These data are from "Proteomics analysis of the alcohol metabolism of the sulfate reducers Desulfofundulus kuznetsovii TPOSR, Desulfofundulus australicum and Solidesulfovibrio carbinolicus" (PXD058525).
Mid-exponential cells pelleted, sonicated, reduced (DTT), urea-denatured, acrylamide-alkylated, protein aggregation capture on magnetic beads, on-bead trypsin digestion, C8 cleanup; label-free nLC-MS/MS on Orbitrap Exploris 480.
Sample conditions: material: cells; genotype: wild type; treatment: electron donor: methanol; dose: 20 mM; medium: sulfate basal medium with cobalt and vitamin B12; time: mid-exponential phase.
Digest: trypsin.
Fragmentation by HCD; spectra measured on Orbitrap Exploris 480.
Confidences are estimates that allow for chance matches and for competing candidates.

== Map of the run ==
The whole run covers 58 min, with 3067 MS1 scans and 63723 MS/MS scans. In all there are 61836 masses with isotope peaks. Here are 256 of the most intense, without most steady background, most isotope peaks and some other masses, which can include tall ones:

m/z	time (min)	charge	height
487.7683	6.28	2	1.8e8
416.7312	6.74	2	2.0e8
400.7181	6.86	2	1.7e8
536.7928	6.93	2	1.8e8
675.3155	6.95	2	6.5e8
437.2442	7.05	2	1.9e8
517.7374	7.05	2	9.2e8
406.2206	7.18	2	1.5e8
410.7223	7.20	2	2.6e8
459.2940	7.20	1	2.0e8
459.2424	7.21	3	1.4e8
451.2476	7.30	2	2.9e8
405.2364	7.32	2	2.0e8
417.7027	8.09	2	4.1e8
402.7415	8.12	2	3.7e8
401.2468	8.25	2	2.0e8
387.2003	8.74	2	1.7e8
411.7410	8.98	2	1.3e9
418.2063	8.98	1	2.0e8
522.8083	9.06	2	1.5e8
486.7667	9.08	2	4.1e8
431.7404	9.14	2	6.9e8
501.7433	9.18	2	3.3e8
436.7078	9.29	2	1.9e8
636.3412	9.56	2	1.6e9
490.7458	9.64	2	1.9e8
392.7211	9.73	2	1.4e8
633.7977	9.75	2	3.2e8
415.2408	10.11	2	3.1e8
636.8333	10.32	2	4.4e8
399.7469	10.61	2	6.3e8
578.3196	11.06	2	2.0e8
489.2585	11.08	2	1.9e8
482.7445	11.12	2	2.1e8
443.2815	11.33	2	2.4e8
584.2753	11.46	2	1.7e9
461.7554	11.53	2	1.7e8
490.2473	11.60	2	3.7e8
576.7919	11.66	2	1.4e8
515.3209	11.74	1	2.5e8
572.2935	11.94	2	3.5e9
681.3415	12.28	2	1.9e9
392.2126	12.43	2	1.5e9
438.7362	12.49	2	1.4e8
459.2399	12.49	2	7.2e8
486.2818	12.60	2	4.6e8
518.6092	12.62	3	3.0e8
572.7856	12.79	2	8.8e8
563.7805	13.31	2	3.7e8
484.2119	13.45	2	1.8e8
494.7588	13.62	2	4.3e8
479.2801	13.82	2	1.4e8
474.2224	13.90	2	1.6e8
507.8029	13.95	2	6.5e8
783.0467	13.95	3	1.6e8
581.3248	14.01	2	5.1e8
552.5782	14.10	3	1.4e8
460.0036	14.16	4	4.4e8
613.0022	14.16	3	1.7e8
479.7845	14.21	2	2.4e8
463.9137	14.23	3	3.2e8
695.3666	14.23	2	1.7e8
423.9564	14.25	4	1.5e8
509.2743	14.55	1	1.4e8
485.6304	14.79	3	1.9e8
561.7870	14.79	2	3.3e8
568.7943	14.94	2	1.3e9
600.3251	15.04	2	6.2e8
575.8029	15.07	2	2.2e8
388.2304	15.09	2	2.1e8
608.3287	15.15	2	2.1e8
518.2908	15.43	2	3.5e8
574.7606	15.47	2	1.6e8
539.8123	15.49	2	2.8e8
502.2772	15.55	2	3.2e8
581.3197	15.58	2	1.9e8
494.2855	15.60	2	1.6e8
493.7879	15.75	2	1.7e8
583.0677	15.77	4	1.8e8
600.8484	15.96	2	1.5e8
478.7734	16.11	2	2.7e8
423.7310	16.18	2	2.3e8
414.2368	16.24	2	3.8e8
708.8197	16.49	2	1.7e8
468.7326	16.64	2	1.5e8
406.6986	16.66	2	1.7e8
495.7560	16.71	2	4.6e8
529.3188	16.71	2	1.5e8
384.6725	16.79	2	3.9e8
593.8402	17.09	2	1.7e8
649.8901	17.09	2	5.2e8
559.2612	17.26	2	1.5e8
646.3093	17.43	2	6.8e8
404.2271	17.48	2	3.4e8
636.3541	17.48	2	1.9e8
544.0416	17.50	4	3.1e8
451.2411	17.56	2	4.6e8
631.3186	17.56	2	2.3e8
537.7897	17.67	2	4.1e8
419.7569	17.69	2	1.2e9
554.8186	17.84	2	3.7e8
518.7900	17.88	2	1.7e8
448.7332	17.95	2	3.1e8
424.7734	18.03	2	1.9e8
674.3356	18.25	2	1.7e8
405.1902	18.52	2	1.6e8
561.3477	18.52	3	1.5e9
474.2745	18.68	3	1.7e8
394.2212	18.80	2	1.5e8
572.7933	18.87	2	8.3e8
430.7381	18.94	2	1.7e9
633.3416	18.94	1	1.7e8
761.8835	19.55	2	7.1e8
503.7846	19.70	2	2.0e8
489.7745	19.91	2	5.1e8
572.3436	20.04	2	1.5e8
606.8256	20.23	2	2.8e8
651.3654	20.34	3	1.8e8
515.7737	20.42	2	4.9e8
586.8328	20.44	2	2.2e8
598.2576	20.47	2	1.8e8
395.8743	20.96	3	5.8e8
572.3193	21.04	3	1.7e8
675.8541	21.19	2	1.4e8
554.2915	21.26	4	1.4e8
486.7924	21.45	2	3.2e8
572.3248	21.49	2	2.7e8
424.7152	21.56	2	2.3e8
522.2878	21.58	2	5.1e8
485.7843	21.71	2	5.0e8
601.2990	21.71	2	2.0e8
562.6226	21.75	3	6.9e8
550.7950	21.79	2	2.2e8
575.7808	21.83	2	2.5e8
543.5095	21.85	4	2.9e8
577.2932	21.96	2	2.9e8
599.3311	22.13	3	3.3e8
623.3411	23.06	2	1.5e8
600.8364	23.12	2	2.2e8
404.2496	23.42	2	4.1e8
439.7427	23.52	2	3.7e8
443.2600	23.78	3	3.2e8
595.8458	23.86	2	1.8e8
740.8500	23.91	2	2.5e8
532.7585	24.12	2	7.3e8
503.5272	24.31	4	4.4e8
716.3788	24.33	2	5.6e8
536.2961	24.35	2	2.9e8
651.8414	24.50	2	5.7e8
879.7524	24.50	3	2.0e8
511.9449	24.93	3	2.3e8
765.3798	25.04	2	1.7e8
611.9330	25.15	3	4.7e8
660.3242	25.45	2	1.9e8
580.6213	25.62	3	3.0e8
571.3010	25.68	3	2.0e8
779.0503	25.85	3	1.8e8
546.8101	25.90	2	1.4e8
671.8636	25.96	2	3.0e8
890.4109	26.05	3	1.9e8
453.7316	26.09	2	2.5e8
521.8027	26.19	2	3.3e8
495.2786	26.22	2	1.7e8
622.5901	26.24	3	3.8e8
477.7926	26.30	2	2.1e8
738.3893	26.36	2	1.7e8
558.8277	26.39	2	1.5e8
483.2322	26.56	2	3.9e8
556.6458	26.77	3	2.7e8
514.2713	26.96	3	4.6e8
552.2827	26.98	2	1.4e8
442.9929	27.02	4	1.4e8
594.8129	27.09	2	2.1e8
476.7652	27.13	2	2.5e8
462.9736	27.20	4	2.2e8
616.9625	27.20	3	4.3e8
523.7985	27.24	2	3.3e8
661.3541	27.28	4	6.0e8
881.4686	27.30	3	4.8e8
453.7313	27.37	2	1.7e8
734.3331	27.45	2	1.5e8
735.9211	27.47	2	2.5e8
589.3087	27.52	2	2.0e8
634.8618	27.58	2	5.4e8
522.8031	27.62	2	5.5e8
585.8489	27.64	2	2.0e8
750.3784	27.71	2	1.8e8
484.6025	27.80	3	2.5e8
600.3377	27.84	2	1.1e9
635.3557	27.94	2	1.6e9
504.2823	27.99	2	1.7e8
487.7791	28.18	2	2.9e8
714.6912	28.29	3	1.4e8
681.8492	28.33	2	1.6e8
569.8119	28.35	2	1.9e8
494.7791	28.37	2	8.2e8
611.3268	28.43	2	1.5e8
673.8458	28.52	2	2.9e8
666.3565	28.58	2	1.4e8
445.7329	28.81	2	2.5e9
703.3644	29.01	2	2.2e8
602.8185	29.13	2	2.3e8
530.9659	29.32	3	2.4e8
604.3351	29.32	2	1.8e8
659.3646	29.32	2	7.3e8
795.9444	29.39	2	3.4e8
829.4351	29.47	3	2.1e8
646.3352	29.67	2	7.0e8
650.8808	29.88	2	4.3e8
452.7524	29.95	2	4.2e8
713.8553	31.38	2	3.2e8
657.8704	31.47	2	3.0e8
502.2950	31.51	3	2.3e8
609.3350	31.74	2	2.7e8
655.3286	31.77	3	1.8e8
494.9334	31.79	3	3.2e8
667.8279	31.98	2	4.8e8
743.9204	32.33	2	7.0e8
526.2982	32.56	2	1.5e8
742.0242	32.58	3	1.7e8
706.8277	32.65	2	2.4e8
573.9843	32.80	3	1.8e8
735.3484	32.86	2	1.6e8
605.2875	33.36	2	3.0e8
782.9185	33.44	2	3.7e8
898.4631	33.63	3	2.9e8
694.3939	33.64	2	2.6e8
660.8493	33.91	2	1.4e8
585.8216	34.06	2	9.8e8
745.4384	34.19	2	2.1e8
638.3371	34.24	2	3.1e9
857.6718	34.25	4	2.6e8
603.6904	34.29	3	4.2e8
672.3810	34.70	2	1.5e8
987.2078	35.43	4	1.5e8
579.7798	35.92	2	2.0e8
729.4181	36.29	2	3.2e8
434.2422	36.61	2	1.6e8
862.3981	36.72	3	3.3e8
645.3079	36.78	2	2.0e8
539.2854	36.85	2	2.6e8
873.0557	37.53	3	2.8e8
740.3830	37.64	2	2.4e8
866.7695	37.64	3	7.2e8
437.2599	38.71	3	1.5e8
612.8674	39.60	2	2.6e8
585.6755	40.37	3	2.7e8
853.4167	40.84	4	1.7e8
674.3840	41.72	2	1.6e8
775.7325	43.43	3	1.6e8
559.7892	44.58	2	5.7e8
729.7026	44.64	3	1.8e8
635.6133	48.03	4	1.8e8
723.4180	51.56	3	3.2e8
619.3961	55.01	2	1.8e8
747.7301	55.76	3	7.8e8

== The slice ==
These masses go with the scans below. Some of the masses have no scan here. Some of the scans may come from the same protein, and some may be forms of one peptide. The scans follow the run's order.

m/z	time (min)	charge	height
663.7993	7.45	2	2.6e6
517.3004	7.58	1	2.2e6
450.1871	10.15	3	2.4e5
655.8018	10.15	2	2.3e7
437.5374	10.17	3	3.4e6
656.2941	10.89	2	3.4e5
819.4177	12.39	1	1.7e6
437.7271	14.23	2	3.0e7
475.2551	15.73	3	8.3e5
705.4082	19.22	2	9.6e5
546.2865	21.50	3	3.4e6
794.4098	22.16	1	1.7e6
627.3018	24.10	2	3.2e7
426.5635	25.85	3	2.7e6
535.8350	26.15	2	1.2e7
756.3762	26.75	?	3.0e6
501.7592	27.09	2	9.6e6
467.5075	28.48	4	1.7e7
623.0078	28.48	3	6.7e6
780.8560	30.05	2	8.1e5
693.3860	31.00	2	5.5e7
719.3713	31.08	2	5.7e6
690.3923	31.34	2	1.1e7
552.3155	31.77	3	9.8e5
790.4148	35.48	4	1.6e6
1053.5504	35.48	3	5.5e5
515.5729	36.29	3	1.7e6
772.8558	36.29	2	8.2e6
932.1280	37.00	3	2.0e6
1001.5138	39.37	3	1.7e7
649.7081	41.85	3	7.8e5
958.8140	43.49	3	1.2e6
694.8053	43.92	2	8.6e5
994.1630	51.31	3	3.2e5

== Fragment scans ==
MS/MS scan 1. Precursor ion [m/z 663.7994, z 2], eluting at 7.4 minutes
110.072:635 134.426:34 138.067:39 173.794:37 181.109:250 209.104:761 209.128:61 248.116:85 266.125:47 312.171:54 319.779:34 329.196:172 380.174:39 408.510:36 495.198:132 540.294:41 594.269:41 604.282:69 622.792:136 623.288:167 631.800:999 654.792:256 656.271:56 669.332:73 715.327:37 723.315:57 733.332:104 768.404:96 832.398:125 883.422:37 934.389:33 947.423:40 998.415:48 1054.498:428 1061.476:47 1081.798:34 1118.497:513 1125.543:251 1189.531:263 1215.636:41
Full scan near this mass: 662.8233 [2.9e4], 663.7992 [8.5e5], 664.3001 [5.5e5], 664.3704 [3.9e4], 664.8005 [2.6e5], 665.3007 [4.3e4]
Proposed peptide: HAGNDVEM(+15.99)QPGR, confident
Source protein: Acetyl-coenzyme A synthetase (acs, A0A4P6HJB5, Solidesulfovibrio carbinolicus)
Labelled peaks: 329.196 y3 | 604.282 y5 | 733.332 y6 | 832.398 y7 | 947.423 y8 | 1061.476 y9 | 1118.497 y10 | 1189.531 y11 | 209.104 b2 | 266.125 b3 | 380.174 b4 | 495.198 b5 | 594.269 b6 | 723.315 b7 | 998.415 b9 | 312.171 y3-NH3 | 540.294 y5-CH4SO | 669.332 y6-CH4SO | 715.327 y6-H2O | 768.404 y7-CH4SO | 1054.498 y10-CH4SO | 1125.543 y11-CH4SO | 248.116 b3-H2O | 181.109 a2 | 631.800 parent-CH4SO++ | 654.792 parent-H2O++ | 110.072 H immonium

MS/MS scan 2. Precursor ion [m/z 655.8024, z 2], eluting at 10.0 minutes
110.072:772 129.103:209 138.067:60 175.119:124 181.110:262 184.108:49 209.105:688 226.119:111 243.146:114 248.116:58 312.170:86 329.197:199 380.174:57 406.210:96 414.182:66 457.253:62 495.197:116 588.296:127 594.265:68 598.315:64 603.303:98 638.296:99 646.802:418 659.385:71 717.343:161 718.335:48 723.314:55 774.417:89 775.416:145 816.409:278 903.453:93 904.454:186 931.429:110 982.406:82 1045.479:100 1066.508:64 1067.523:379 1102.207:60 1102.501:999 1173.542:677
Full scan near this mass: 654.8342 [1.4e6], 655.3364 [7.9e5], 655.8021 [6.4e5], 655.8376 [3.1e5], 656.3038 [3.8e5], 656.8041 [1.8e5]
Against scan 1, the neutral mass is about 15.99 Da lighter. Shared peaks include scan 1's b2, b4, b5, b6, b7 and y3. Shifted by that mass: scan 1's b9 to 982.406, y5 to 588.296, y6 to 717.343, y7 to 816.409, y8 to 931.429.
Proposed peptide: HAGNDVEMQPGR, confident
Source protein: Acetyl-coenzyme A synthetase (acs, A0A4P6HJB5, Solidesulfovibrio carbinolicus)
Labelled peaks: 175.119 y1 | 329.197 y3 | 457.253 y4 | 588.296 y5 | 717.343 y6 | 816.409 y7 | 931.429 y8 | 1045.479 y9 | 1102.501 y10 | 1173.542 y11 | 209.105 b2 | 380.174 b4 | 495.197 b5 | 594.265 b6 | 723.314 b7 | 982.406 b9 | 312.170 y3-NH3 | 248.116 b3-H2O | 181.110 a2 | 646.802 parent-H2O++ | 226.119 QP internal | 414.182 MQPG internal | 110.072 H immonium
Probably mixed in: NKYEDEINKR [z=2] - 243.146 b2 | 406.210 b3 | 659.385 y5 | 774.417 y6 | 903.453 y7

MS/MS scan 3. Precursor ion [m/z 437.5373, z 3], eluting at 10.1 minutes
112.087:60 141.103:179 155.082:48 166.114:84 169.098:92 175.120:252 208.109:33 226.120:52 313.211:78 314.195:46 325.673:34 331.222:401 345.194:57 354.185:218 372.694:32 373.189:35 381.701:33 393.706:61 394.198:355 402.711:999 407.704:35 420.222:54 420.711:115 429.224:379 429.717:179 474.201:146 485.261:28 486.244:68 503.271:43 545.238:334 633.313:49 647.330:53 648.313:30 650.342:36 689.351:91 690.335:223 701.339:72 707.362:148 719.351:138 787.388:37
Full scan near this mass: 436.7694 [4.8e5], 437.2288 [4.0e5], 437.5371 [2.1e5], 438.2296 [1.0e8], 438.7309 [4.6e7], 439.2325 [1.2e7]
Proposed peptide: HAGNDVEMQPGR, tentative
Source protein: Acetyl-coenzyme A synthetase (acs, A0A4P6HJB5, Solidesulfovibrio carbinolicus), if the peptide is right
Labelled peaks: 175.120 y1 | 112.087 R-NH3 immonium
Probably mixed in: APGFGDRR [z=2] - 169.098 b2 | 226.120 b3 | 331.222 y2 | 373.189 b4 | 503.271 y4 | 545.238 b6 | 650.342 y5 | 701.339 b7 | 707.362 y6

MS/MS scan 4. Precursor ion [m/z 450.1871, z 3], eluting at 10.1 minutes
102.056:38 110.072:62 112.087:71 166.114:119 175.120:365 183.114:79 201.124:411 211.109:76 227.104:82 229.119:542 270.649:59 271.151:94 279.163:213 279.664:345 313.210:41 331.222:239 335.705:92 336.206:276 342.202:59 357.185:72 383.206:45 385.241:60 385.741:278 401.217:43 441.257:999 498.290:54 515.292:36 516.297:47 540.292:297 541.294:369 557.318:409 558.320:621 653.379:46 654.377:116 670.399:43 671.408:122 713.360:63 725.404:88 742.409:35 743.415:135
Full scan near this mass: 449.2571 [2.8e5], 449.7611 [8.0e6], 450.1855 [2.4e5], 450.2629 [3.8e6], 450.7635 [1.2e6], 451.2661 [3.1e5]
Proposed peptide: unknown

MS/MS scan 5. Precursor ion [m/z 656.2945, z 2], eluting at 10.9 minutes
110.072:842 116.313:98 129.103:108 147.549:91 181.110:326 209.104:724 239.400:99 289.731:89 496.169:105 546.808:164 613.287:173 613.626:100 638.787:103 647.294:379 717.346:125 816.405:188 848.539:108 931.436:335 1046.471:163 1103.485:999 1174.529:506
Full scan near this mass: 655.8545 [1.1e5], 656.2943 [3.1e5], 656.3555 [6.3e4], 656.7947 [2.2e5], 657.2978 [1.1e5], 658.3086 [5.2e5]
Relative to scan 2, the neutral mass is about 0.98 Da heavier. The peaks in common include that scan's b2, y6, y7 and y8. Moved by the same mass: scan 2's b5 to 496.169, y9 to 1046.471, y10 to 1103.485, y11 to 1174.529.
Proposed peptide: HAGN(+0.98)DVEMQPGR, confident
Source protein: Acetyl-coenzyme A synthetase (acs, A0A4P6HJB5, Solidesulfovibrio carbinolicus)
Labelled peaks: 717.346 y6 | 816.405 y7 | 931.436 y8 | 1046.471 y9 | 1103.485 y10 | 1174.529 y11 | 209.104 b2 | 496.169 b5 | 181.110 a2 | 647.294 parent-H2O++ | 110.072 H immonium

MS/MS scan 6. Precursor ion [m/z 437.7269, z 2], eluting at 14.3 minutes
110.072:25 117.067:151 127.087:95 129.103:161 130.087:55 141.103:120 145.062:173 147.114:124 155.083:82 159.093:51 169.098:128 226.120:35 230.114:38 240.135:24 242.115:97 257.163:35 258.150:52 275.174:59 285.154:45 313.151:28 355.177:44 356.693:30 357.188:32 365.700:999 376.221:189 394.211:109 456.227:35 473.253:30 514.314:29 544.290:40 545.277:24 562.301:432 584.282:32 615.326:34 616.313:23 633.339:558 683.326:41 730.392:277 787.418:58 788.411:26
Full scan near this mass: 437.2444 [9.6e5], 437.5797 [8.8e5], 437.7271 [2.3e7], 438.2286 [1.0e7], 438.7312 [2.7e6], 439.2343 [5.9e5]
Proposed peptide: SGPAWTQK, confident
Source protein: Acetyl-coenzyme A synthetase (acs, A0A4P6HJB5, Solidesulfovibrio carbinolicus)
Labelled peaks: 147.114 y1 | 275.174 y2 | 376.221 y3 | 562.301 y4 | 633.339 y5 | 730.392 y6 | 365.700 y6++ | 787.418 y7 | 394.211 y7++ | 145.062 b2 | 242.115 b3 | 313.151 b4 | 129.103 y1-H2O | 130.087 y1-NH3 | 257.163 y2-H2O | 258.150 y2-NH3 | 544.290 y4-H2O | 545.277 y4-NH3 | 615.326 y5-H2O | 616.313 y5-NH3 | 356.693 y6-H2O++ | 357.188 y6-NH3++ | 117.067 a2 | 127.087 GP-CO internal | 141.103 PA-CO internal | 155.083 GP internal | 169.098 PA internal | 226.120 GPA internal | 230.114 TQ internal | 355.177 PAW internal | 456.227 PAWT internal | 584.282 PAWTQ internal | 159.093 W immonium

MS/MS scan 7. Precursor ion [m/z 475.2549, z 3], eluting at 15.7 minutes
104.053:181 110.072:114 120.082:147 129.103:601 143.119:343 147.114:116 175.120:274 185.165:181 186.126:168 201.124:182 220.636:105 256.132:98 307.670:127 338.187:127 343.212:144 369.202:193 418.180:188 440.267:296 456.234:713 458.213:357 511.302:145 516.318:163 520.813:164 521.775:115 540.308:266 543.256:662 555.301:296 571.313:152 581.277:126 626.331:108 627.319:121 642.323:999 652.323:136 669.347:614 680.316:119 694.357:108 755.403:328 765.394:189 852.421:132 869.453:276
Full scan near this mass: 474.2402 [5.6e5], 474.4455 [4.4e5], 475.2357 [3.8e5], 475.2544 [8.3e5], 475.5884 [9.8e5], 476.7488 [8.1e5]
Proposed peptide: GRVDDVINVSGHR, confident
Source protein: Acetyl-coenzyme A synthetase (acs, A0A4P6HJB5, Solidesulfovibrio carbinolicus)
Labelled peaks: 175.120 y1 | 369.202 y3 | 456.234 y4 | 555.301 y5 | 669.347 y6 | 543.256 b5 | 642.323 b6 | 755.403 b7 | 869.453 b8 | 652.323 y6-NH3 | 852.421 b8-NH3 | 110.072 H immonium

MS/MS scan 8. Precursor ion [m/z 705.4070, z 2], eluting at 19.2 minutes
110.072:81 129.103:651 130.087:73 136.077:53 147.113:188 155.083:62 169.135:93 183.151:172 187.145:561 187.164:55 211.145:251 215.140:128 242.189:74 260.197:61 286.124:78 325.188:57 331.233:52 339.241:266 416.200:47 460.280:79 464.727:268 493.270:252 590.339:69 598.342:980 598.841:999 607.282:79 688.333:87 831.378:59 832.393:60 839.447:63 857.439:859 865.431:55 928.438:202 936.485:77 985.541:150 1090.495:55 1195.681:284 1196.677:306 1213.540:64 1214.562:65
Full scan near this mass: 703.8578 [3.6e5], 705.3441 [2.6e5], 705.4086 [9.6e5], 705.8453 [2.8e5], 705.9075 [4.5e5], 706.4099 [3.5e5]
Proposed peptide: TIPLKPNADEALK, confident
Source protein: Acetyl-coenzyme A synthetase (acs, A0A4P6HJB5, Solidesulfovibrio carbinolicus)
Labelled peaks: 147.113 y1 | 260.197 y2 | 331.233 y3 | 460.280 y4 | 857.439 y8 | 985.541 y9 | 493.270 y9++ | 1195.681 y11 | 598.342 y11++ | 215.140 b2 | 129.103 y1-H2O | 130.087 y1-NH3 | 242.189 y2-H2O | 187.145 a2 | 183.151 IP-CO internal | 211.145 IP internal | 339.241 PLK internal | 598.841 y11++ isotope | 1196.677 y11 isotope

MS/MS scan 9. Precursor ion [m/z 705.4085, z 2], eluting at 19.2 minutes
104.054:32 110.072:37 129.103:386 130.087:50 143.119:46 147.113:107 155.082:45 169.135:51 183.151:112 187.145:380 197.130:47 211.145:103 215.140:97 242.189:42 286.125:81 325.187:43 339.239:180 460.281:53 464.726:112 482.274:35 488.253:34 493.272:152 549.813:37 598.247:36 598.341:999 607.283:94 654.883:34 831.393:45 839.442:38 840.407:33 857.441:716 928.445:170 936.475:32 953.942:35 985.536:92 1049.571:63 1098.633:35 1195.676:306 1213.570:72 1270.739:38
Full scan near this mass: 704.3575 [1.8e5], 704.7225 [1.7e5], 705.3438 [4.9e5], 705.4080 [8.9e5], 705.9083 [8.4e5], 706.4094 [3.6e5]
Same precursor as scan 8 and at about the same time. The peaks in common include that scan's b2, y1, y4, y8, y9, y9++, y11 and y11++.
Proposed peptide: TIPLKPNADEALK, confident
Source protein: Acetyl-coenzyme A synthetase (acs, A0A4P6HJB5, Solidesulfovibrio carbinolicus)
Labelled peaks: 147.113 y1 | 460.281 y4 | 857.441 y8 | 985.536 y9 | 493.272 y9++ | 549.813 y10++ | 1195.676 y11 | 598.341 y11++ | 654.883 y12++ | 215.140 b2 | 129.103 y1-H2O | 130.087 y1-NH3 | 242.189 y2-H2O | 840.407 y8-NH3 | 197.130 b2-H2O | 187.145 a2 | 183.151 IP-CO internal | 211.145 IP internal | 339.239 PLK internal | 598.247 PNADEA internal

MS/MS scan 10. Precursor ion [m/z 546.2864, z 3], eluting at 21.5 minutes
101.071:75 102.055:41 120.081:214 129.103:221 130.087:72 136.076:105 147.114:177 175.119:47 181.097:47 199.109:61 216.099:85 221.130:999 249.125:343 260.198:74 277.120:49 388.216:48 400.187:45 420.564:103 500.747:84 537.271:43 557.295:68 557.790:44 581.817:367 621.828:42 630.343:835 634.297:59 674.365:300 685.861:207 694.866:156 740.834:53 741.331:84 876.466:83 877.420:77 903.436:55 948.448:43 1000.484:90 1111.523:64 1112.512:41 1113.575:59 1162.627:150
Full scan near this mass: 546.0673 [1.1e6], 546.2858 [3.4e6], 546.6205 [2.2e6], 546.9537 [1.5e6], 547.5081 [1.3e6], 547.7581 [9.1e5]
Proposed peptide: TFEPPAAGRDTAYIK, fairly confident
Source protein: Acetyl-coenzyme A synthetase (acs, A0A4P6HJB5, Solidesulfovibrio carbinolicus)
Labelled peaks: 147.114 y1 | 260.198 y2 | 1162.627 y11 | 581.817 y11++ | 630.343 y12++ | 420.564 y12+++ | 694.866 y13++ | 249.125 b2 | 129.103 y1-H2O | 130.087 y1-NH3 | 621.828 y12-NH3++ | 685.861 y13-H2O++ | 221.130 a2 | 277.120 FE internal | 102.055 E immonium | 120.081 F immonium | 136.076 Y immonium

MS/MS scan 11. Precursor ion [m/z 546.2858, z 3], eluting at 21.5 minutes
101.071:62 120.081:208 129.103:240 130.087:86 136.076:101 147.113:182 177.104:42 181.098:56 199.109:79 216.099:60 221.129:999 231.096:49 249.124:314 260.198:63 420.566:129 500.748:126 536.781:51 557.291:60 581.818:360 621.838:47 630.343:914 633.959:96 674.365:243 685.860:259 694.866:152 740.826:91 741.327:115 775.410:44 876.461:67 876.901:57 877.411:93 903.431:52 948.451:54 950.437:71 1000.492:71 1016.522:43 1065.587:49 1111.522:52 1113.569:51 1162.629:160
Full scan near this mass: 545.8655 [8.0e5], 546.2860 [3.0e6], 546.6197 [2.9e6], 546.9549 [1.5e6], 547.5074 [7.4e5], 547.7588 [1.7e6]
The same precursor as scan 10 and at about the same time. Shared peaks include scan 10's b2, y1, y2, y11, y11++, y12++, y12+++ and y13++.
Proposed peptide: TFEPPAAGRDTAYIK, fairly confident
Source protein: Acetyl-coenzyme A synthetase (acs, A0A4P6HJB5, Solidesulfovibrio carbinolicus)
Labelled peaks: 147.113 y1 | 260.198 y2 | 1162.629 y11 | 581.818 y11++ | 630.343 y12++ | 420.566 y12+++ | 694.866 y13++ | 249.124 b2 | 129.103 y1-H2O | 130.087 y1-NH3 | 685.860 y13-H2O++ | 221.129 a2 | 120.081 F immonium | 136.076 Y immonium

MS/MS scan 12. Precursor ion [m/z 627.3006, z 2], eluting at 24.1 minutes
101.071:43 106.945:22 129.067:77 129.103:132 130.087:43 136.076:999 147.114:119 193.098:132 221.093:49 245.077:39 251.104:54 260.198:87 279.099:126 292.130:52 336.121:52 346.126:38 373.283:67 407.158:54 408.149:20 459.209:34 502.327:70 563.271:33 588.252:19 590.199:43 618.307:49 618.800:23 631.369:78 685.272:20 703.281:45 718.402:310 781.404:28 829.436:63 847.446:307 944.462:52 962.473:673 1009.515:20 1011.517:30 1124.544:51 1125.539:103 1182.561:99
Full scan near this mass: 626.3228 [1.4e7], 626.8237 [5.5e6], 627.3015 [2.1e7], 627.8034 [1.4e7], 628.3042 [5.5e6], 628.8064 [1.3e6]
Proposed peptide: AGYDESEELLK, confident
Source protein: Acetyl-coenzyme A synthetase (acs, A0A4P6HJB5, Solidesulfovibrio carbinolicus)
Labelled peaks: 147.114 y1 | 260.198 y2 | 373.283 y3 | 502.327 y4 | 631.369 y5 | 718.402 y6 | 847.446 y7 | 962.473 y8 | 1125.539 y9 | 563.271 y9++ | 1182.561 y10 | 129.067 b2 | 292.130 b3 | 407.158 b4 | 129.103 y1-H2O | 130.087 y1-NH3 | 829.436 y7-H2O | 944.462 y8-H2O | 101.071 a2 | 193.098 GY-CO internal | 221.093 GY internal | 245.077 DE internal | 251.104 YD-CO internal | 279.099 YD internal | 336.121 GYD internal | 346.126 ESE internal | 459.209 SEEL internal | 136.076 Y immonium

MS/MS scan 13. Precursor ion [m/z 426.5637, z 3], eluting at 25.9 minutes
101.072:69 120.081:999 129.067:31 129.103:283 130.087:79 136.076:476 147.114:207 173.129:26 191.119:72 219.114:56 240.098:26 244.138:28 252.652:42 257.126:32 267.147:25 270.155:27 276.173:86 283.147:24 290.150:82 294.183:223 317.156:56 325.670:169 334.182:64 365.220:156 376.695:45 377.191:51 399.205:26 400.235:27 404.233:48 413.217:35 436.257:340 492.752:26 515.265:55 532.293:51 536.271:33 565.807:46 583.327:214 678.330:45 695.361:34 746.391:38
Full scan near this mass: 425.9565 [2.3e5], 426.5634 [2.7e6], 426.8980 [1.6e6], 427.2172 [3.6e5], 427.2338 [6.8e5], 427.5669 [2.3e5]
Proposed peptide: FKQQYFAAFK, confident
Source protein: Acetyl-coenzyme A synthetase (acs, A0A4P6HJB5, Solidesulfovibrio carbinolicus)
Labelled peaks: 147.114 y1 | 294.183 y2 | 365.220 y3 | 436.257 y4 | 583.327 y5 | 746.391 y6 | 565.807 y9++ | 276.173 b2 | 404.233 b3 | 532.293 b4 | 695.361 b5 | 492.752 b8++ | 129.103 y1-H2O | 130.087 y1-NH3 | 515.265 b4-NH3 | 678.330 b5-NH3 | 191.119 FA-CO internal | 219.114 FA internal | 257.126 QQ internal | 290.150 FAA internal | 101.072 Q immonium | 120.081 F immonium | 136.076 Y immonium

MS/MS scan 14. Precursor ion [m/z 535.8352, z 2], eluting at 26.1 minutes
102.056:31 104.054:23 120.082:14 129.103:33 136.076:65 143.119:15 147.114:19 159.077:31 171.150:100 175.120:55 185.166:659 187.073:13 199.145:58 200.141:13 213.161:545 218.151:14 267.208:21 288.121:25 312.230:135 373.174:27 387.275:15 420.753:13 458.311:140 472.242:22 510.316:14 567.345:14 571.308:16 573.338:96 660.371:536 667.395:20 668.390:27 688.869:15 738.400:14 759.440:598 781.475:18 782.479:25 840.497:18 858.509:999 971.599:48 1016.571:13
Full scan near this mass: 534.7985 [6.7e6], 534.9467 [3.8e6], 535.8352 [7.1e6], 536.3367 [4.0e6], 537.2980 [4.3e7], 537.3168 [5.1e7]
Proposed peptide: VIVVSDAVIR, confident
Source protein: Acetyl-coenzyme A synthetase (acs, A0A4P6HJB5, Solidesulfovibrio carbinolicus)
Labelled peaks: 175.120 y1 | 387.275 y3 | 458.311 y4 | 573.338 y5 | 660.371 y6 | 759.440 y7 | 858.509 y8 | 971.599 y9 | 213.161 b2 | 312.230 b3 | 840.497 y8-H2O | 420.753 y8-H2O++ | 185.166 a2 | 159.077 DA-CO internal | 171.150 VV-CO internal | 187.073 DA internal | 199.145 VV internal | 373.174 VSDA internal

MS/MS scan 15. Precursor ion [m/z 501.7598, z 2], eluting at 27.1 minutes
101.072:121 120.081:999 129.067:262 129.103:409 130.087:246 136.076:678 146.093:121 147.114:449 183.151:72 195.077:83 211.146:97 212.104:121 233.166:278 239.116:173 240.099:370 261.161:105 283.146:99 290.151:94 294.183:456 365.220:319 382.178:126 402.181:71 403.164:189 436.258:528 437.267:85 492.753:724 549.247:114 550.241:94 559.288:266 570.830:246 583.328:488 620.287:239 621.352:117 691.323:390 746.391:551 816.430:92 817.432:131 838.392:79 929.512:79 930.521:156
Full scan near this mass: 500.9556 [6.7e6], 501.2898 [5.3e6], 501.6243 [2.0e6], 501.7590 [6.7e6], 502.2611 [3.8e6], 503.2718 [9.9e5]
Relative to scan 13, the neutral mass is about 275.16 Da lighter. Recurring here: scan 13's y1, y2, y3, y4, y5 and y6.
Proposed peptide: QQYFAAFK, confident
Source protein: Acetyl-coenzyme A synthetase (acs, A0A4P6HJB5, Solidesulfovibrio carbinolicus)
Labelled peaks: 147.114 y1 | 294.183 y2 | 365.220 y3 | 436.258 y4 | 583.328 y5 | 746.391 y6 | 129.103 y1-H2O | 130.087 y1-NH3 | 239.116 b2-H2O | 240.099 b2-NH3 | 402.181 b3-H2O | 403.164 b3-NH3 | 549.247 b4-H2O | 620.287 b5-H2O | 691.323 b6-H2O | 838.392 b7-H2O | 101.072 a1 | 492.753 parent-H2O++ | 290.151 FAA internal | 382.178 YFA internal | 120.081 F immonium | 136.076 Y immonium

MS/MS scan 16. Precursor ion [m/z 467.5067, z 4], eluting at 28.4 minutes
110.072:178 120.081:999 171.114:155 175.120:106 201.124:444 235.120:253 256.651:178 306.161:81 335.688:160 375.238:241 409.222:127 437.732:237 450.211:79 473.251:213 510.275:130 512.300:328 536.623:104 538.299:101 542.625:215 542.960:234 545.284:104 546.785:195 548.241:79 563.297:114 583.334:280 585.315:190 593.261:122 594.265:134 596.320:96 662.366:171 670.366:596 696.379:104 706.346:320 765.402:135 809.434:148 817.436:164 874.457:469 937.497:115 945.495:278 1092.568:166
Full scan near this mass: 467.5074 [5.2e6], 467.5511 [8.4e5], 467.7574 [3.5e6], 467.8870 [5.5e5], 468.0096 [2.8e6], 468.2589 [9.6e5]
Proposed peptide: IGAPHSIVFAGFSAHSLR, confident
Source protein: Acetyl-coenzyme A synthetase (acs, A0A4P6HJB5, Solidesulfovibrio carbinolicus)
Labelled peaks: 175.120 y1 | 375.238 y3 | 512.300 y4 | 256.651 y4++ | 583.334 y5 | 670.366 y6 | 335.688 y6++ | 817.436 y7 | 409.222 y7++ | 874.457 y8 | 437.732 y8++ | 945.495 y9 | 473.251 y9++ | 1092.568 y10 | 546.785 y10++ | 596.320 y11++ | 696.379 y13++ | 510.275 y14+++ | 542.625 y15+++ | 585.315 y17+++ | 171.114 b2 | 563.297 b6 | 545.284 b6-H2O | 201.124 SI internal | 235.120 PH internal | 110.072 H immonium | 120.081 F immonium | 542.960 y15+++ isotope

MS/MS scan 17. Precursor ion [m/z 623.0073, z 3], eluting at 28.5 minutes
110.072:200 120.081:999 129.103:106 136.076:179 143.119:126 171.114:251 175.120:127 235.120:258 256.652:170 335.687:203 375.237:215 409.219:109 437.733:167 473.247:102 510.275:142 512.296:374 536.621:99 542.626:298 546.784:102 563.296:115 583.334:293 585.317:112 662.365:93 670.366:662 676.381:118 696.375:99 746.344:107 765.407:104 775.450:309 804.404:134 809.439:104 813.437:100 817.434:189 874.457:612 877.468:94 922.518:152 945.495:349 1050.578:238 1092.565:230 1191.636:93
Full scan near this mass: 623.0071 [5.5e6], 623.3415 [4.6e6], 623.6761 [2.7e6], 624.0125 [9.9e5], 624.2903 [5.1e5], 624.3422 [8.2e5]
The same neutral mass as scan 16, in a different charge state and at about the same time. Recurring here: scan 16's y8, y8++, y9, y9++, y10, y10++, y13++ and y15+++.
Proposed peptide: IGAPHSIVFAGFSAHSLR, confident
Source protein: Acetyl-coenzyme A synthetase (acs, A0A4P6HJB5, Solidesulfovibrio carbinolicus)
Labelled peaks: 175.120 y1 | 375.237 y3 | 512.296 y4 | 256.652 y4++ | 583.334 y5 | 670.366 y6 | 335.687 y6++ | 817.434 y7 | 409.219 y7++ | 874.457 y8 | 437.733 y8++ | 945.495 y9 | 473.247 y9++ | 1092.565 y10 | 546.784 y10++ | 1191.636 y11 | 696.375 y13++ | 813.437 y15++ | 542.626 y15+++ | 877.468 y17++ | 171.114 b2 | 563.296 b6 | 676.381 b7 | 775.450 b8 | 922.518 b9 | 1050.578 b11 | 143.119 a2 | 235.120 PH internal | 110.072 H immonium | 120.081 F immonium

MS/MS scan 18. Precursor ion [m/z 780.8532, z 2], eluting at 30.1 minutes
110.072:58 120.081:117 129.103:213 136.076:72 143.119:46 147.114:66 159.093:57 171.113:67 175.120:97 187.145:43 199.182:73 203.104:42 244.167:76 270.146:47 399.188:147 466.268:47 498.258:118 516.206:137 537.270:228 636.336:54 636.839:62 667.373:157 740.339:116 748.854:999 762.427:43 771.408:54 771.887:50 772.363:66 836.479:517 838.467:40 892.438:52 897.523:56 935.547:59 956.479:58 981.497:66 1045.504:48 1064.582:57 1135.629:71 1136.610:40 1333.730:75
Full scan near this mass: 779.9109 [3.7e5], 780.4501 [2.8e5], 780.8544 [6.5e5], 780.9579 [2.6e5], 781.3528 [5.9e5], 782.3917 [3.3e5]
Proposed peptide: RDEDGYFWIM(+15.99)GR, tentative
Source protein: Acetyl-coenzyme A synthetase (acs, A0A4P6HJB5, Solidesulfovibrio carbinolicus), if the peptide is right
Labelled peaks: 175.120 y1 | 1045.504 y8 | 516.206 b4 | 981.497 y8-CH4SO | 748.854 parent-CH4SO++ | 120.081 F immonium | 136.076 Y immonium | 159.093 W immonium

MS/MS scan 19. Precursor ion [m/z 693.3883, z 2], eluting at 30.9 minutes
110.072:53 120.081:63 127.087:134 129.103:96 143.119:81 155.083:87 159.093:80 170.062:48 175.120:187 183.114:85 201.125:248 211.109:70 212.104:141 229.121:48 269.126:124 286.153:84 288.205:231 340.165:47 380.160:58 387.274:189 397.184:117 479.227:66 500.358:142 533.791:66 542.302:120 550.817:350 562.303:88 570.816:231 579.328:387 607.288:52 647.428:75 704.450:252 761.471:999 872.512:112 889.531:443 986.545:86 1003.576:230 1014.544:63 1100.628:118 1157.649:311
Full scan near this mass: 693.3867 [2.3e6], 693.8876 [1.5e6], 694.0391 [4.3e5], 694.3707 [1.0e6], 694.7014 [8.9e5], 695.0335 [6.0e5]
Proposed peptide: EVGPNQGGFLVIR, confident
Source protein: Acetyl-coenzyme A synthetase (acs, A0A4P6HJB5, Solidesulfovibrio carbinolicus)
Labelled peaks: 175.120 y1 | 288.205 y2 | 387.274 y3 | 500.358 y4 | 647.428 y5 | 704.450 y6 | 761.471 y7 | 889.531 y8 | 1003.576 y9 | 1100.628 y10 | 550.817 y10++ | 1157.649 y11 | 579.328 y11++ | 229.121 b2 | 872.512 y8-NH3 | 986.545 y9-NH3 | 542.302 y10-NH3++ | 570.816 y11-NH3++ | 211.109 b2-H2O | 479.227 b5-H2O | 607.288 b6-H2O | 201.125 a2 | 127.087 GP-CO internal | 155.083 GP internal | 212.104 PN internal | 269.126 GPN internal | 340.165 PNQ internal | 397.184 GPNQ internal | 120.081 F immonium

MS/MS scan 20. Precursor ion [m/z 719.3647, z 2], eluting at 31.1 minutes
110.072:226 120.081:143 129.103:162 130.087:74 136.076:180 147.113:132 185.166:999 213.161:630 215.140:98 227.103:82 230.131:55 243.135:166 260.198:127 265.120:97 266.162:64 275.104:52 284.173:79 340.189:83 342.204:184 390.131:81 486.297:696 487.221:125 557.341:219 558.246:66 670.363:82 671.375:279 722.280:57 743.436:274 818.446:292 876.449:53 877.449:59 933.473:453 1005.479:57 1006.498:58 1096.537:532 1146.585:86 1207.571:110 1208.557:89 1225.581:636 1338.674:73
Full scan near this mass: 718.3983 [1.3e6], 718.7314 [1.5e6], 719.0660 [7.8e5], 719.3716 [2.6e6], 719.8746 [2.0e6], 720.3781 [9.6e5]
Proposed peptide: VLEYDFNAPEIK, fairly confident
Source protein: Acetyl-coenzyme A synthetase (acs, A0A4P6HJB5, Solidesulfovibrio carbinolicus)
Labelled peaks: 147.113 y1 | 260.198 y2 | 486.297 y4 | 671.375 y6 | 818.446 y7 | 933.473 y8 | 1096.537 y9 | 1225.581 y10 | 1338.674 y11 | 213.161 b2 | 342.204 b3 | 129.103 y1-H2O | 130.087 y1-NH3 | 1207.571 y10-H2O | 1208.557 y10-NH3 | 185.166 a2 | 215.140 LE-CO internal | 227.103 PE internal | 243.135 LE internal | 340.189 PEI internal | 120.081 F immonium | 136.076 Y immonium

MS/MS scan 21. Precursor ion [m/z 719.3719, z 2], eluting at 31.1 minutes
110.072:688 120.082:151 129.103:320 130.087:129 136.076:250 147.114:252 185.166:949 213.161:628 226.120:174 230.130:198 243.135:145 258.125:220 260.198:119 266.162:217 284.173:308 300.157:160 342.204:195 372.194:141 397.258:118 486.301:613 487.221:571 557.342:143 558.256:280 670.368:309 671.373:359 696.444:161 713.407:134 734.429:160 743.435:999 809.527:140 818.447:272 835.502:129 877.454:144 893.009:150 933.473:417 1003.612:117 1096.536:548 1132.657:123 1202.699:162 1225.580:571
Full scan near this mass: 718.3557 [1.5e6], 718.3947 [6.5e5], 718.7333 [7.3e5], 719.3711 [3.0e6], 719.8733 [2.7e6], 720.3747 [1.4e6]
Same precursor as scan 20 and at about the same time. Shared peaks include that scan's b3, y1, y2, y6, y7, y8, y9 and y10.
Proposed peptide: VLEYDFNAPEIK, confident
Source protein: Acetyl-coenzyme A synthetase (acs, A0A4P6HJB5, Solidesulfovibrio carbinolicus)
Labelled peaks: 147.114 y1 | 260.198 y2 | 671.373 y6 | 818.447 y7 | 933.473 y8 | 1096.536 y9 | 1225.580 y10 | 213.161 b2 | 342.204 b3 | 129.103 y1-H2O | 130.087 y1-NH3 | 185.166 a2 | 243.135 LE internal | 120.082 F immonium | 136.076 Y immonium

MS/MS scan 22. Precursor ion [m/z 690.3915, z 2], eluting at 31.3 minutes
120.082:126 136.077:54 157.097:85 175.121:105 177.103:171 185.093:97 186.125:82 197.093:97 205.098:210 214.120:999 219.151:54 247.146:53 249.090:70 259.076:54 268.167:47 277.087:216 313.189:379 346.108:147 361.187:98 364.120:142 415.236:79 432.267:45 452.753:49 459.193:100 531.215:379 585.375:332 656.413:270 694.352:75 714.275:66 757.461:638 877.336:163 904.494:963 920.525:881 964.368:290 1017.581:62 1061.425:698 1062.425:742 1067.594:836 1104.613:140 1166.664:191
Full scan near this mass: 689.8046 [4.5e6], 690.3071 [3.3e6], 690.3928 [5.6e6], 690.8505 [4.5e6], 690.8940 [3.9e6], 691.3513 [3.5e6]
Proposed peptide: VNVFYTAPTVIR, confident
Source protein: Acetyl-coenzyme A synthetase (acs, A0A4P6HJB5, Solidesulfovibrio carbinolicus)
Labelled peaks: 175.121 y1 | 585.375 y5 | 656.413 y6 | 757.461 y7 | 920.525 y8 | 1067.594 y9 | 1166.664 y10 | 214.120 b2 | 313.189 b3 | 197.093 b2-NH3 | 186.125 a2 | 219.151 VF-CO internal | 247.146 VF internal | 361.187 NVF internal | 120.082 F immonium | 136.077 Y immonium
Probably mixed in: M(+15.99)ESIPISVEGFR [z=2] - 277.087 b2 | 364.120 b3 | 694.352 y6 | 904.494 y8 | 1017.581 y9 | 1104.613 y10

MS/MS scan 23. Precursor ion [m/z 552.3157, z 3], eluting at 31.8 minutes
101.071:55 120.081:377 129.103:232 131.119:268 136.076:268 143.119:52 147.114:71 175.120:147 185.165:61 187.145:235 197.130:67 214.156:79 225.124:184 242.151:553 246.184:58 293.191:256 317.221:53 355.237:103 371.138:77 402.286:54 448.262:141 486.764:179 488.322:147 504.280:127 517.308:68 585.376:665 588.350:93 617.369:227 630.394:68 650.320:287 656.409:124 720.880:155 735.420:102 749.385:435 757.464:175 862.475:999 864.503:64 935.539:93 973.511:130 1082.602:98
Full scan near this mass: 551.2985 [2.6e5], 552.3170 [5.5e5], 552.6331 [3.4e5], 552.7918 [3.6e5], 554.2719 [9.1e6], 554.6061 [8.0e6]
Compared with scan 22, the neutral mass is about 275.16 Da heavier. Recurring here: that scan's y1, y5, y6 and y7. Moved by the same mass: scan 22's b3 to 588.350 (b5 here).
Proposed peptide: FKVNVFYTAPTVIR, confident
Source protein: Acetyl-coenzyme A synthetase (acs, A0A4P6HJB5, Solidesulfovibrio carbinolicus)
Labelled peaks: 175.120 y1 | 488.322 y4 | 585.376 y5 | 293.191 y5++ | 656.409 y6 | 757.464 y7 | 588.350 b5 | 735.420 b6 | 120.081 F immonium | 136.076 Y immonium

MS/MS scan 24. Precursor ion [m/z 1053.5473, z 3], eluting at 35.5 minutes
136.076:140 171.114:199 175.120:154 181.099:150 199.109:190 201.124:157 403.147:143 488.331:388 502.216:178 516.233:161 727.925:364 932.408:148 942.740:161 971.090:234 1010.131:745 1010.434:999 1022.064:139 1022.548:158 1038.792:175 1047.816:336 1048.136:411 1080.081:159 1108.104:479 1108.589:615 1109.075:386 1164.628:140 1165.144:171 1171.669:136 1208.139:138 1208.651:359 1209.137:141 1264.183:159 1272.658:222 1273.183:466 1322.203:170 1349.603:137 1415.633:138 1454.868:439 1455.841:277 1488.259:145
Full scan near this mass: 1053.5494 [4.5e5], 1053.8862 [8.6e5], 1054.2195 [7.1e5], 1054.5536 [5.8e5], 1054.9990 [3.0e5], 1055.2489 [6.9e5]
Proposed peptide: IASDEVESLGDTSTLADPSVVNELIDGKKR, fairly confident
Source protein: Acetyl-coenzyme A synthetase (acs, A0A4P6HJB5, Solidesulfovibrio carbinolicus)
Labelled peaks: 175.120 y1 | 488.331 y4 | 1171.669 y10 | 727.925 y13++ | 1022.064 y19++ | 1164.628 y22++ | 1208.139 y23++ | 1272.658 y24++ | 1322.203 y25++ | 516.233 b5

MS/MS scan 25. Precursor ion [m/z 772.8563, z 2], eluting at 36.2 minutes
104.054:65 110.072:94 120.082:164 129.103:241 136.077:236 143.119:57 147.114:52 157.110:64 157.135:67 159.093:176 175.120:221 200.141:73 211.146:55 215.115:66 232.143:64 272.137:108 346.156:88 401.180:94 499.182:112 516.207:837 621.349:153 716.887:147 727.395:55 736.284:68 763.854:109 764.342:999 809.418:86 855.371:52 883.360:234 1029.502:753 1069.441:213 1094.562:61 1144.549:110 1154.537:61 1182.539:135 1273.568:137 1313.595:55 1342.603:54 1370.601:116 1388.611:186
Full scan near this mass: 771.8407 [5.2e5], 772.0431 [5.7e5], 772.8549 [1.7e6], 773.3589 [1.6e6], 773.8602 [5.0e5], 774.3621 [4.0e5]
Proposed peptide: RDEDGYFWIMGR, confident
Source protein: Acetyl-coenzyme A synthetase (acs, A0A4P6HJB5, Solidesulfovibrio carbinolicus)
Labelled peaks: 175.120 y1 | 232.143 y2 | 809.418 y6 | 1029.502 y8 | 1144.549 y9 | 1273.568 y10 | 1388.611 y11 | 272.137 b2 | 401.180 b3 | 516.207 b4 | 736.284 b6 | 883.360 b7 | 1069.441 b8 | 1182.539 b9 | 1370.601 b11 | 157.110 y1-H2O | 215.115 y2-NH3 | 346.156 y3-NH3 | 499.182 b4-NH3 | 855.371 a7 | 1154.537 a9 | 1342.603 a11 | 763.854 parent-H2O++ | 764.342 parent-NH3++ | 104.054 M immonium | 120.082 F immonium | 136.077 Y immonium | 159.093 W immonium

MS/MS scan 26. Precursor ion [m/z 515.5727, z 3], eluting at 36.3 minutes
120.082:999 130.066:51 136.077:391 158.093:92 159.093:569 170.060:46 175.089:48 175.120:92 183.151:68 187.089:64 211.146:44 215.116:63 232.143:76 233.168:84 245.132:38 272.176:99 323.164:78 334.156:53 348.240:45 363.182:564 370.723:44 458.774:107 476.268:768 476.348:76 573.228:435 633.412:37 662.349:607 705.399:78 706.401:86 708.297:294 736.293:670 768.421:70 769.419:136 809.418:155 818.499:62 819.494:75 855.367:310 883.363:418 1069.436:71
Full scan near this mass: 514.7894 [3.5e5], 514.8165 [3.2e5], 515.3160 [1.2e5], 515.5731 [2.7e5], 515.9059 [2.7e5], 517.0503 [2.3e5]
The same neutral mass as scan 25, at another charge and at about the same time. The peaks in common include scan 25's b6, b7, b8, y1, y2 and y6.
Proposed peptide: RDEDGYFWIMGR, confident
Source protein: Acetyl-coenzyme A synthetase (acs, A0A4P6HJB5, Solidesulfovibrio carbinolicus)
Labelled peaks: 175.120 y1 | 232.143 y2 | 363.182 y3 | 476.268 y4 | 662.349 y5 | 809.418 y6 | 573.228 b5 | 736.293 b6 | 883.363 b7 | 1069.436 b8 | 158.093 y1-NH3 | 215.116 y2-NH3 | 323.164 y5-NH3++ | 708.297 a6 | 855.367 a7 | 245.132 IM internal | 334.156 FW internal | 120.082 F immonium | 136.077 Y immonium | 159.093 W immonium

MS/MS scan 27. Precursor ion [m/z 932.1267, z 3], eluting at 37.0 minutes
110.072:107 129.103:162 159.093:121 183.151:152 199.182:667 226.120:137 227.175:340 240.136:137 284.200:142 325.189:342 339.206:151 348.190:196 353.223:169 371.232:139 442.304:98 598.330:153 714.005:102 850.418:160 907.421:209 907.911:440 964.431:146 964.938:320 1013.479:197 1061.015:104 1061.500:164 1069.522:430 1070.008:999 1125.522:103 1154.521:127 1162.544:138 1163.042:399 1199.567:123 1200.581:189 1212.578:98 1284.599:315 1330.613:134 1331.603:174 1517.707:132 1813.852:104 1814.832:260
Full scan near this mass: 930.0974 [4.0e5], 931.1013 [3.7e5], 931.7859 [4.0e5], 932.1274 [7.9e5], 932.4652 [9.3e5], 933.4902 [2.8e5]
Proposed peptide: ILGSVGEPIN(+0.98)PEAWMWYHDHIGGSK, tentative; else ILGSVGEPINPEAWMWYHDHIGGSK at M+1, doubtful
Source protein: Acetyl-coenzyme A synthetase (acs, A0A4P6HJB5, Solidesulfovibrio carbinolicus), if the peptide is right
Labelled peaks for the first candidate: 348.190 y4 | 598.330 y6 | 850.418 y8 | 1013.479 y9 | 1199.567 y10 | 1330.613 y11 | 1813.852 y15 | 907.421 y15++ | 964.938 y16++ | 1070.008 y18++ | 1163.042 y20++ | 1212.578 y21++ | 1284.599 y23++ | 227.175 b2 | 284.200 b3 | 371.232 b4 | 129.103 y1-H2O | 1061.015 y18-H2O++ | 1061.500 y18-NH3++ | 1125.522 y19-H2O++ | 1154.521 y20-NH3++ | 353.223 b4-H2O | 199.182 a2 | 110.072 H immonium | 159.093 W immonium

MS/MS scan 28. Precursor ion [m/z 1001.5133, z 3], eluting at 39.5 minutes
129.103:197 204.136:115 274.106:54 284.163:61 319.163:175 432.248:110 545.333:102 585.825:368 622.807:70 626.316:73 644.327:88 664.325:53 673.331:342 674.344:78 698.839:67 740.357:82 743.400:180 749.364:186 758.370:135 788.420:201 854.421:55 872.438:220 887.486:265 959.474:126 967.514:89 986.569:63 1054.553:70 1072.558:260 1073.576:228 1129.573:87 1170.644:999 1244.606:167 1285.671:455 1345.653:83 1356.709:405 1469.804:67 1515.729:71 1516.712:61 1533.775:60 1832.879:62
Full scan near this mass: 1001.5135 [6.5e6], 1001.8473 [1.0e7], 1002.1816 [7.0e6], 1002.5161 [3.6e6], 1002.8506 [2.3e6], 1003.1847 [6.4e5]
Proposed peptide: KIASDEVESLGDTSTLADPSVVNELIDGK, confident
Source protein: Acetyl-coenzyme A synthetase (acs, A0A4P6HJB5, Solidesulfovibrio carbinolicus)
Labelled peaks: 204.136 y2 | 319.163 y3 | 432.248 y4 | 545.333 y5 | 788.420 y7 | 887.486 y8 | 1170.644 y11 | 585.825 y11++ | 1285.671 y12 | 1356.709 y13 | 1469.804 y14 | 644.327 b6 | 743.400 b7 | 872.438 b8 | 959.474 b9 | 1072.558 b10 | 1129.573 b11 | 1244.606 b12 | 622.807 b12++ | 1345.653 b13 | 673.331 b13++ | 1832.879 b18 | 129.103 y1-H2O | 626.316 b6-H2O | 1054.553 b10-H2O | 664.325 b13-H2O++ | 1515.729 b15-H2O | 1516.712 b15-NH3 | 758.370 b15-H2O++ | 274.106 ASD internal | 284.163 PSV internal

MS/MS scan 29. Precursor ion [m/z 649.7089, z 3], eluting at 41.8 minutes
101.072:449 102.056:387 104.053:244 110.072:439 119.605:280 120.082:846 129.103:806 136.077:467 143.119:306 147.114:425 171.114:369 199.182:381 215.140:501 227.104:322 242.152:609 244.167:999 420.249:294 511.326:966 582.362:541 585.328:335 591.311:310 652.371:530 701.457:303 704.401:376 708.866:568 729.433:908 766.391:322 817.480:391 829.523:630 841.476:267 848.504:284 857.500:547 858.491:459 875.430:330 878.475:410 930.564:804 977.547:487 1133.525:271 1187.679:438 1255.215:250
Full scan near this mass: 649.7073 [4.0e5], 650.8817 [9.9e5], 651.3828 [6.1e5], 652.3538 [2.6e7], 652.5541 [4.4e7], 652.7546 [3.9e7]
Proposed peptide: EIGPIAAPEVIQFAPGLPK, confident
Source protein: Acetyl-coenzyme A synthetase (acs, A0A4P6HJB5, Solidesulfovibrio carbinolicus)
Labelled peaks: 147.114 y1 | 244.167 y2 | 511.326 y5 | 582.362 y6 | 729.433 y7 | 857.500 y8 | 652.371 b7 | 878.475 b9 | 977.547 b10 | 129.103 y1-H2O | 102.056 a1 | 215.140 a2 | 143.119 IG-CO internal | 171.114 IG internal | 227.104 PE internal | 242.152 IQ internal | 101.072 Q immonium | 120.082 F immonium

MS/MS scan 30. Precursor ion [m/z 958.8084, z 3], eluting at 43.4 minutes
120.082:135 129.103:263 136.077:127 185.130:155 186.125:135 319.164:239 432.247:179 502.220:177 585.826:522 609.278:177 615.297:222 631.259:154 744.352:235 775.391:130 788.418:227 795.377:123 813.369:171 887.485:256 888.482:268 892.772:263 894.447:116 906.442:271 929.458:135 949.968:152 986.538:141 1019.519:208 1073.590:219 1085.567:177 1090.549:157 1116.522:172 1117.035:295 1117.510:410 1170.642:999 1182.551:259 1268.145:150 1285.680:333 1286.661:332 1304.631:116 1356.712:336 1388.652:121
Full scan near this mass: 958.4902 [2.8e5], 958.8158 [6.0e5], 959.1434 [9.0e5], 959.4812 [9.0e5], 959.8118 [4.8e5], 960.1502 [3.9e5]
Relative to scan 28, the neutral mass is about 128.11 Da lighter. The peaks in common include that scan's y3, y4, y7, y8, y11, y11++, y12 and y13. Moved by the same mass: scan 28's b7 to 615.297 (b6 here).
Proposed peptide: IASDEVESLGDTSTLADPSVVNELIDGK, fairly confident
Source protein: Acetyl-coenzyme A synthetase (acs, A0A4P6HJB5, Solidesulfovibrio carbinolicus)
Labelled peaks: 319.164 y3 | 432.247 y4 | 788.418 y7 | 887.485 y8 | 1073.590 y10 | 1170.642 y11 | 585.826 y11++ | 1285.680 y12 | 1356.712 y13 | 185.130 b2 | 615.297 b6 | 744.352 b7 | 1116.522 b11 | 129.103 y1-H2O | 186.125 y2-H2O | 813.369 b8-H2O | 888.482 y8 isotope

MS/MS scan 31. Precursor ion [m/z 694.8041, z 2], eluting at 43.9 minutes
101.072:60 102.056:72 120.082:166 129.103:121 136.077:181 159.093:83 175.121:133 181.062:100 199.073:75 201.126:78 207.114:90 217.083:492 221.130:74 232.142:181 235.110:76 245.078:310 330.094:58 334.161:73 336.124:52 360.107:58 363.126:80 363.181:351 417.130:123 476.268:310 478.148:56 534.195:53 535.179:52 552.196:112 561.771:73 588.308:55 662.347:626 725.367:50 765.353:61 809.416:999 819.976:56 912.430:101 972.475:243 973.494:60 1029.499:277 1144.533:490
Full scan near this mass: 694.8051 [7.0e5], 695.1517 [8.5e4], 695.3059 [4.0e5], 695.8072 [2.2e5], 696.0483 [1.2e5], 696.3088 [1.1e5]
Relative to scan 26, this peptide measures about 156.10 Da lighter. Recurring here: scan 26's y1, y2, y3, y4, y5 and y6. Shifted by that mass: that scan's b5 to 417.130 (b4 here).
Proposed peptide: DEDGYFWIMGR, confident
Source protein: Acetyl-coenzyme A synthetase (acs, A0A4P6HJB5, Solidesulfovibrio carbinolicus)
Labelled peaks: 175.121 y1 | 232.142 y2 | 363.181 y3 | 476.268 y4 | 662.347 y5 | 809.416 y6 | 972.475 y7 | 1029.499 y8 | 1144.533 y9 | 245.078 b2 | 360.107 b3 | 417.130 b4 | 217.083 a2 | 336.124 DGY internal | 102.056 E immonium | 120.082 F immonium | 136.077 Y immonium | 159.093 W immonium

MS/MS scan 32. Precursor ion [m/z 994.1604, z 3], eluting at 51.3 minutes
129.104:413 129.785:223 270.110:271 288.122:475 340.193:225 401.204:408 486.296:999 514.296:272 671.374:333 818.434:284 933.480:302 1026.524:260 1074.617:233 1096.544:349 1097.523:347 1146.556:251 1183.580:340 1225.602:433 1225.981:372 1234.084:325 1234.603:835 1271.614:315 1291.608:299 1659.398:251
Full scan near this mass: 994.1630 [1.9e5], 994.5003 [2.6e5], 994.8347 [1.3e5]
Against scan 21, this peptide measures about 1542.73 Da heavier. Shared peaks include that scan's y6, y7, y8 and y9.
Proposed peptide: ATDLLTWESPWDKVLEYDFNAPEIK, fairly confident
Source protein: Acetyl-coenzyme A synthetase (acs, A0A4P6HJB5, Solidesulfovibrio carbinolicus)
Labelled peaks: 486.296 y4 | 671.374 y6 | 818.434 y7 | 933.480 y8 | 1096.544 y9 | 1183.580 y19++ | 1234.084 y20++ | 288.122 b3 | 401.204 b4 | 514.296 b5 | 129.104 y1-H2O | 1225.602 y20-NH3++ | 270.110 b3-H2O | 1146.556 b19-H2O++

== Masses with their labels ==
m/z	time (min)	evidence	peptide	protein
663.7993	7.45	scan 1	HAGNDVEM(+15.99)QPGR	acs
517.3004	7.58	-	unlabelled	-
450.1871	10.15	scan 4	unlabelled	-
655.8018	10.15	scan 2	HAGNDVEMQPGR	acs
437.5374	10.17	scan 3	HAGNDVEMQPGR (uncertain)	acs, if the peptide is right
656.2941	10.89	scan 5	HAGN(+0.98)DVEMQPGR	acs
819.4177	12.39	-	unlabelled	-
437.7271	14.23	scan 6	SGPAWTQK	acs
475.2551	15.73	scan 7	GRVDDVINVSGHR	acs
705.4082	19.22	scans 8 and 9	TIPLKPNADEALK	acs
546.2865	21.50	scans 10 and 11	TFEPPAAGRDTAYIK	acs
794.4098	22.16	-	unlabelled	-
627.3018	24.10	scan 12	AGYDESEELLK	acs
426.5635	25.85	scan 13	FKQQYFAAFK	acs
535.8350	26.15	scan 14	VIVVSDAVIR	acs
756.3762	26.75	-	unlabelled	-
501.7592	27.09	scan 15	QQYFAAFK	acs
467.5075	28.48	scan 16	IGAPHSIVFAGFSAHSLR	acs
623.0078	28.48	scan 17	IGAPHSIVFAGFSAHSLR	acs
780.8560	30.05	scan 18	RDEDGYFWIM(+15.99)GR (uncertain)	acs, if the peptide is right
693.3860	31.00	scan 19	EVGPNQGGFLVIR	acs
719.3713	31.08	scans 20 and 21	VLEYDFNAPEIK	acs
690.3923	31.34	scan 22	VNVFYTAPTVIR	acs
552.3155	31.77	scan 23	FKVNVFYTAPTVIR	acs
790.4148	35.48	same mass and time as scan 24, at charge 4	IASDEVESLGDTSTLADPSVVNELIDGKKR	acs
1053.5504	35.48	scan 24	IASDEVESLGDTSTLADPSVVNELIDGKKR	acs
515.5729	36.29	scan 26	RDEDGYFWIMGR	acs
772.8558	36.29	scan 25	RDEDGYFWIMGR	acs
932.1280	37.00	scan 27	ILGSVGEPIN(+0.98)PEAWMWYHDHIGGSK (uncertain)	acs, if the peptide is right
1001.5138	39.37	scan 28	KIASDEVESLGDTSTLADPSVVNELIDGK	acs
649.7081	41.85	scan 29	EIGPIAAPEVIQFAPGLPK	acs
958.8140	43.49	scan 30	IASDEVESLGDTSTLADPSVVNELIDGK	acs
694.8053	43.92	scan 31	DEDGYFWIMGR	acs
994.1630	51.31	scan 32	ATDLLTWESPWDKVLEYDFNAPEIK	acs

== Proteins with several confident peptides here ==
- Scans 1, 2, 5, 6, 7, 8, 9, 10, 11, 12, 13, 14, 15, 16, 17, 19, 20, 21, 22, 23, 24, 25, 26, 28, 29, 30, 31 and 32: 21 peptides of Acetyl-coenzyme A synthetase (acs, A0A4P6HJB5, Solidesulfovibrio carbinolicus). These scans cover residues 15-29, 53-77, 165-182, 192-201, 205-217, 230-241, 359-372, 377-384, 465-477, 494-503, 514-536, 577-587, 596-614 and 627-657 of its 661 residues. Scans 3, 18 and 27 may belong here too.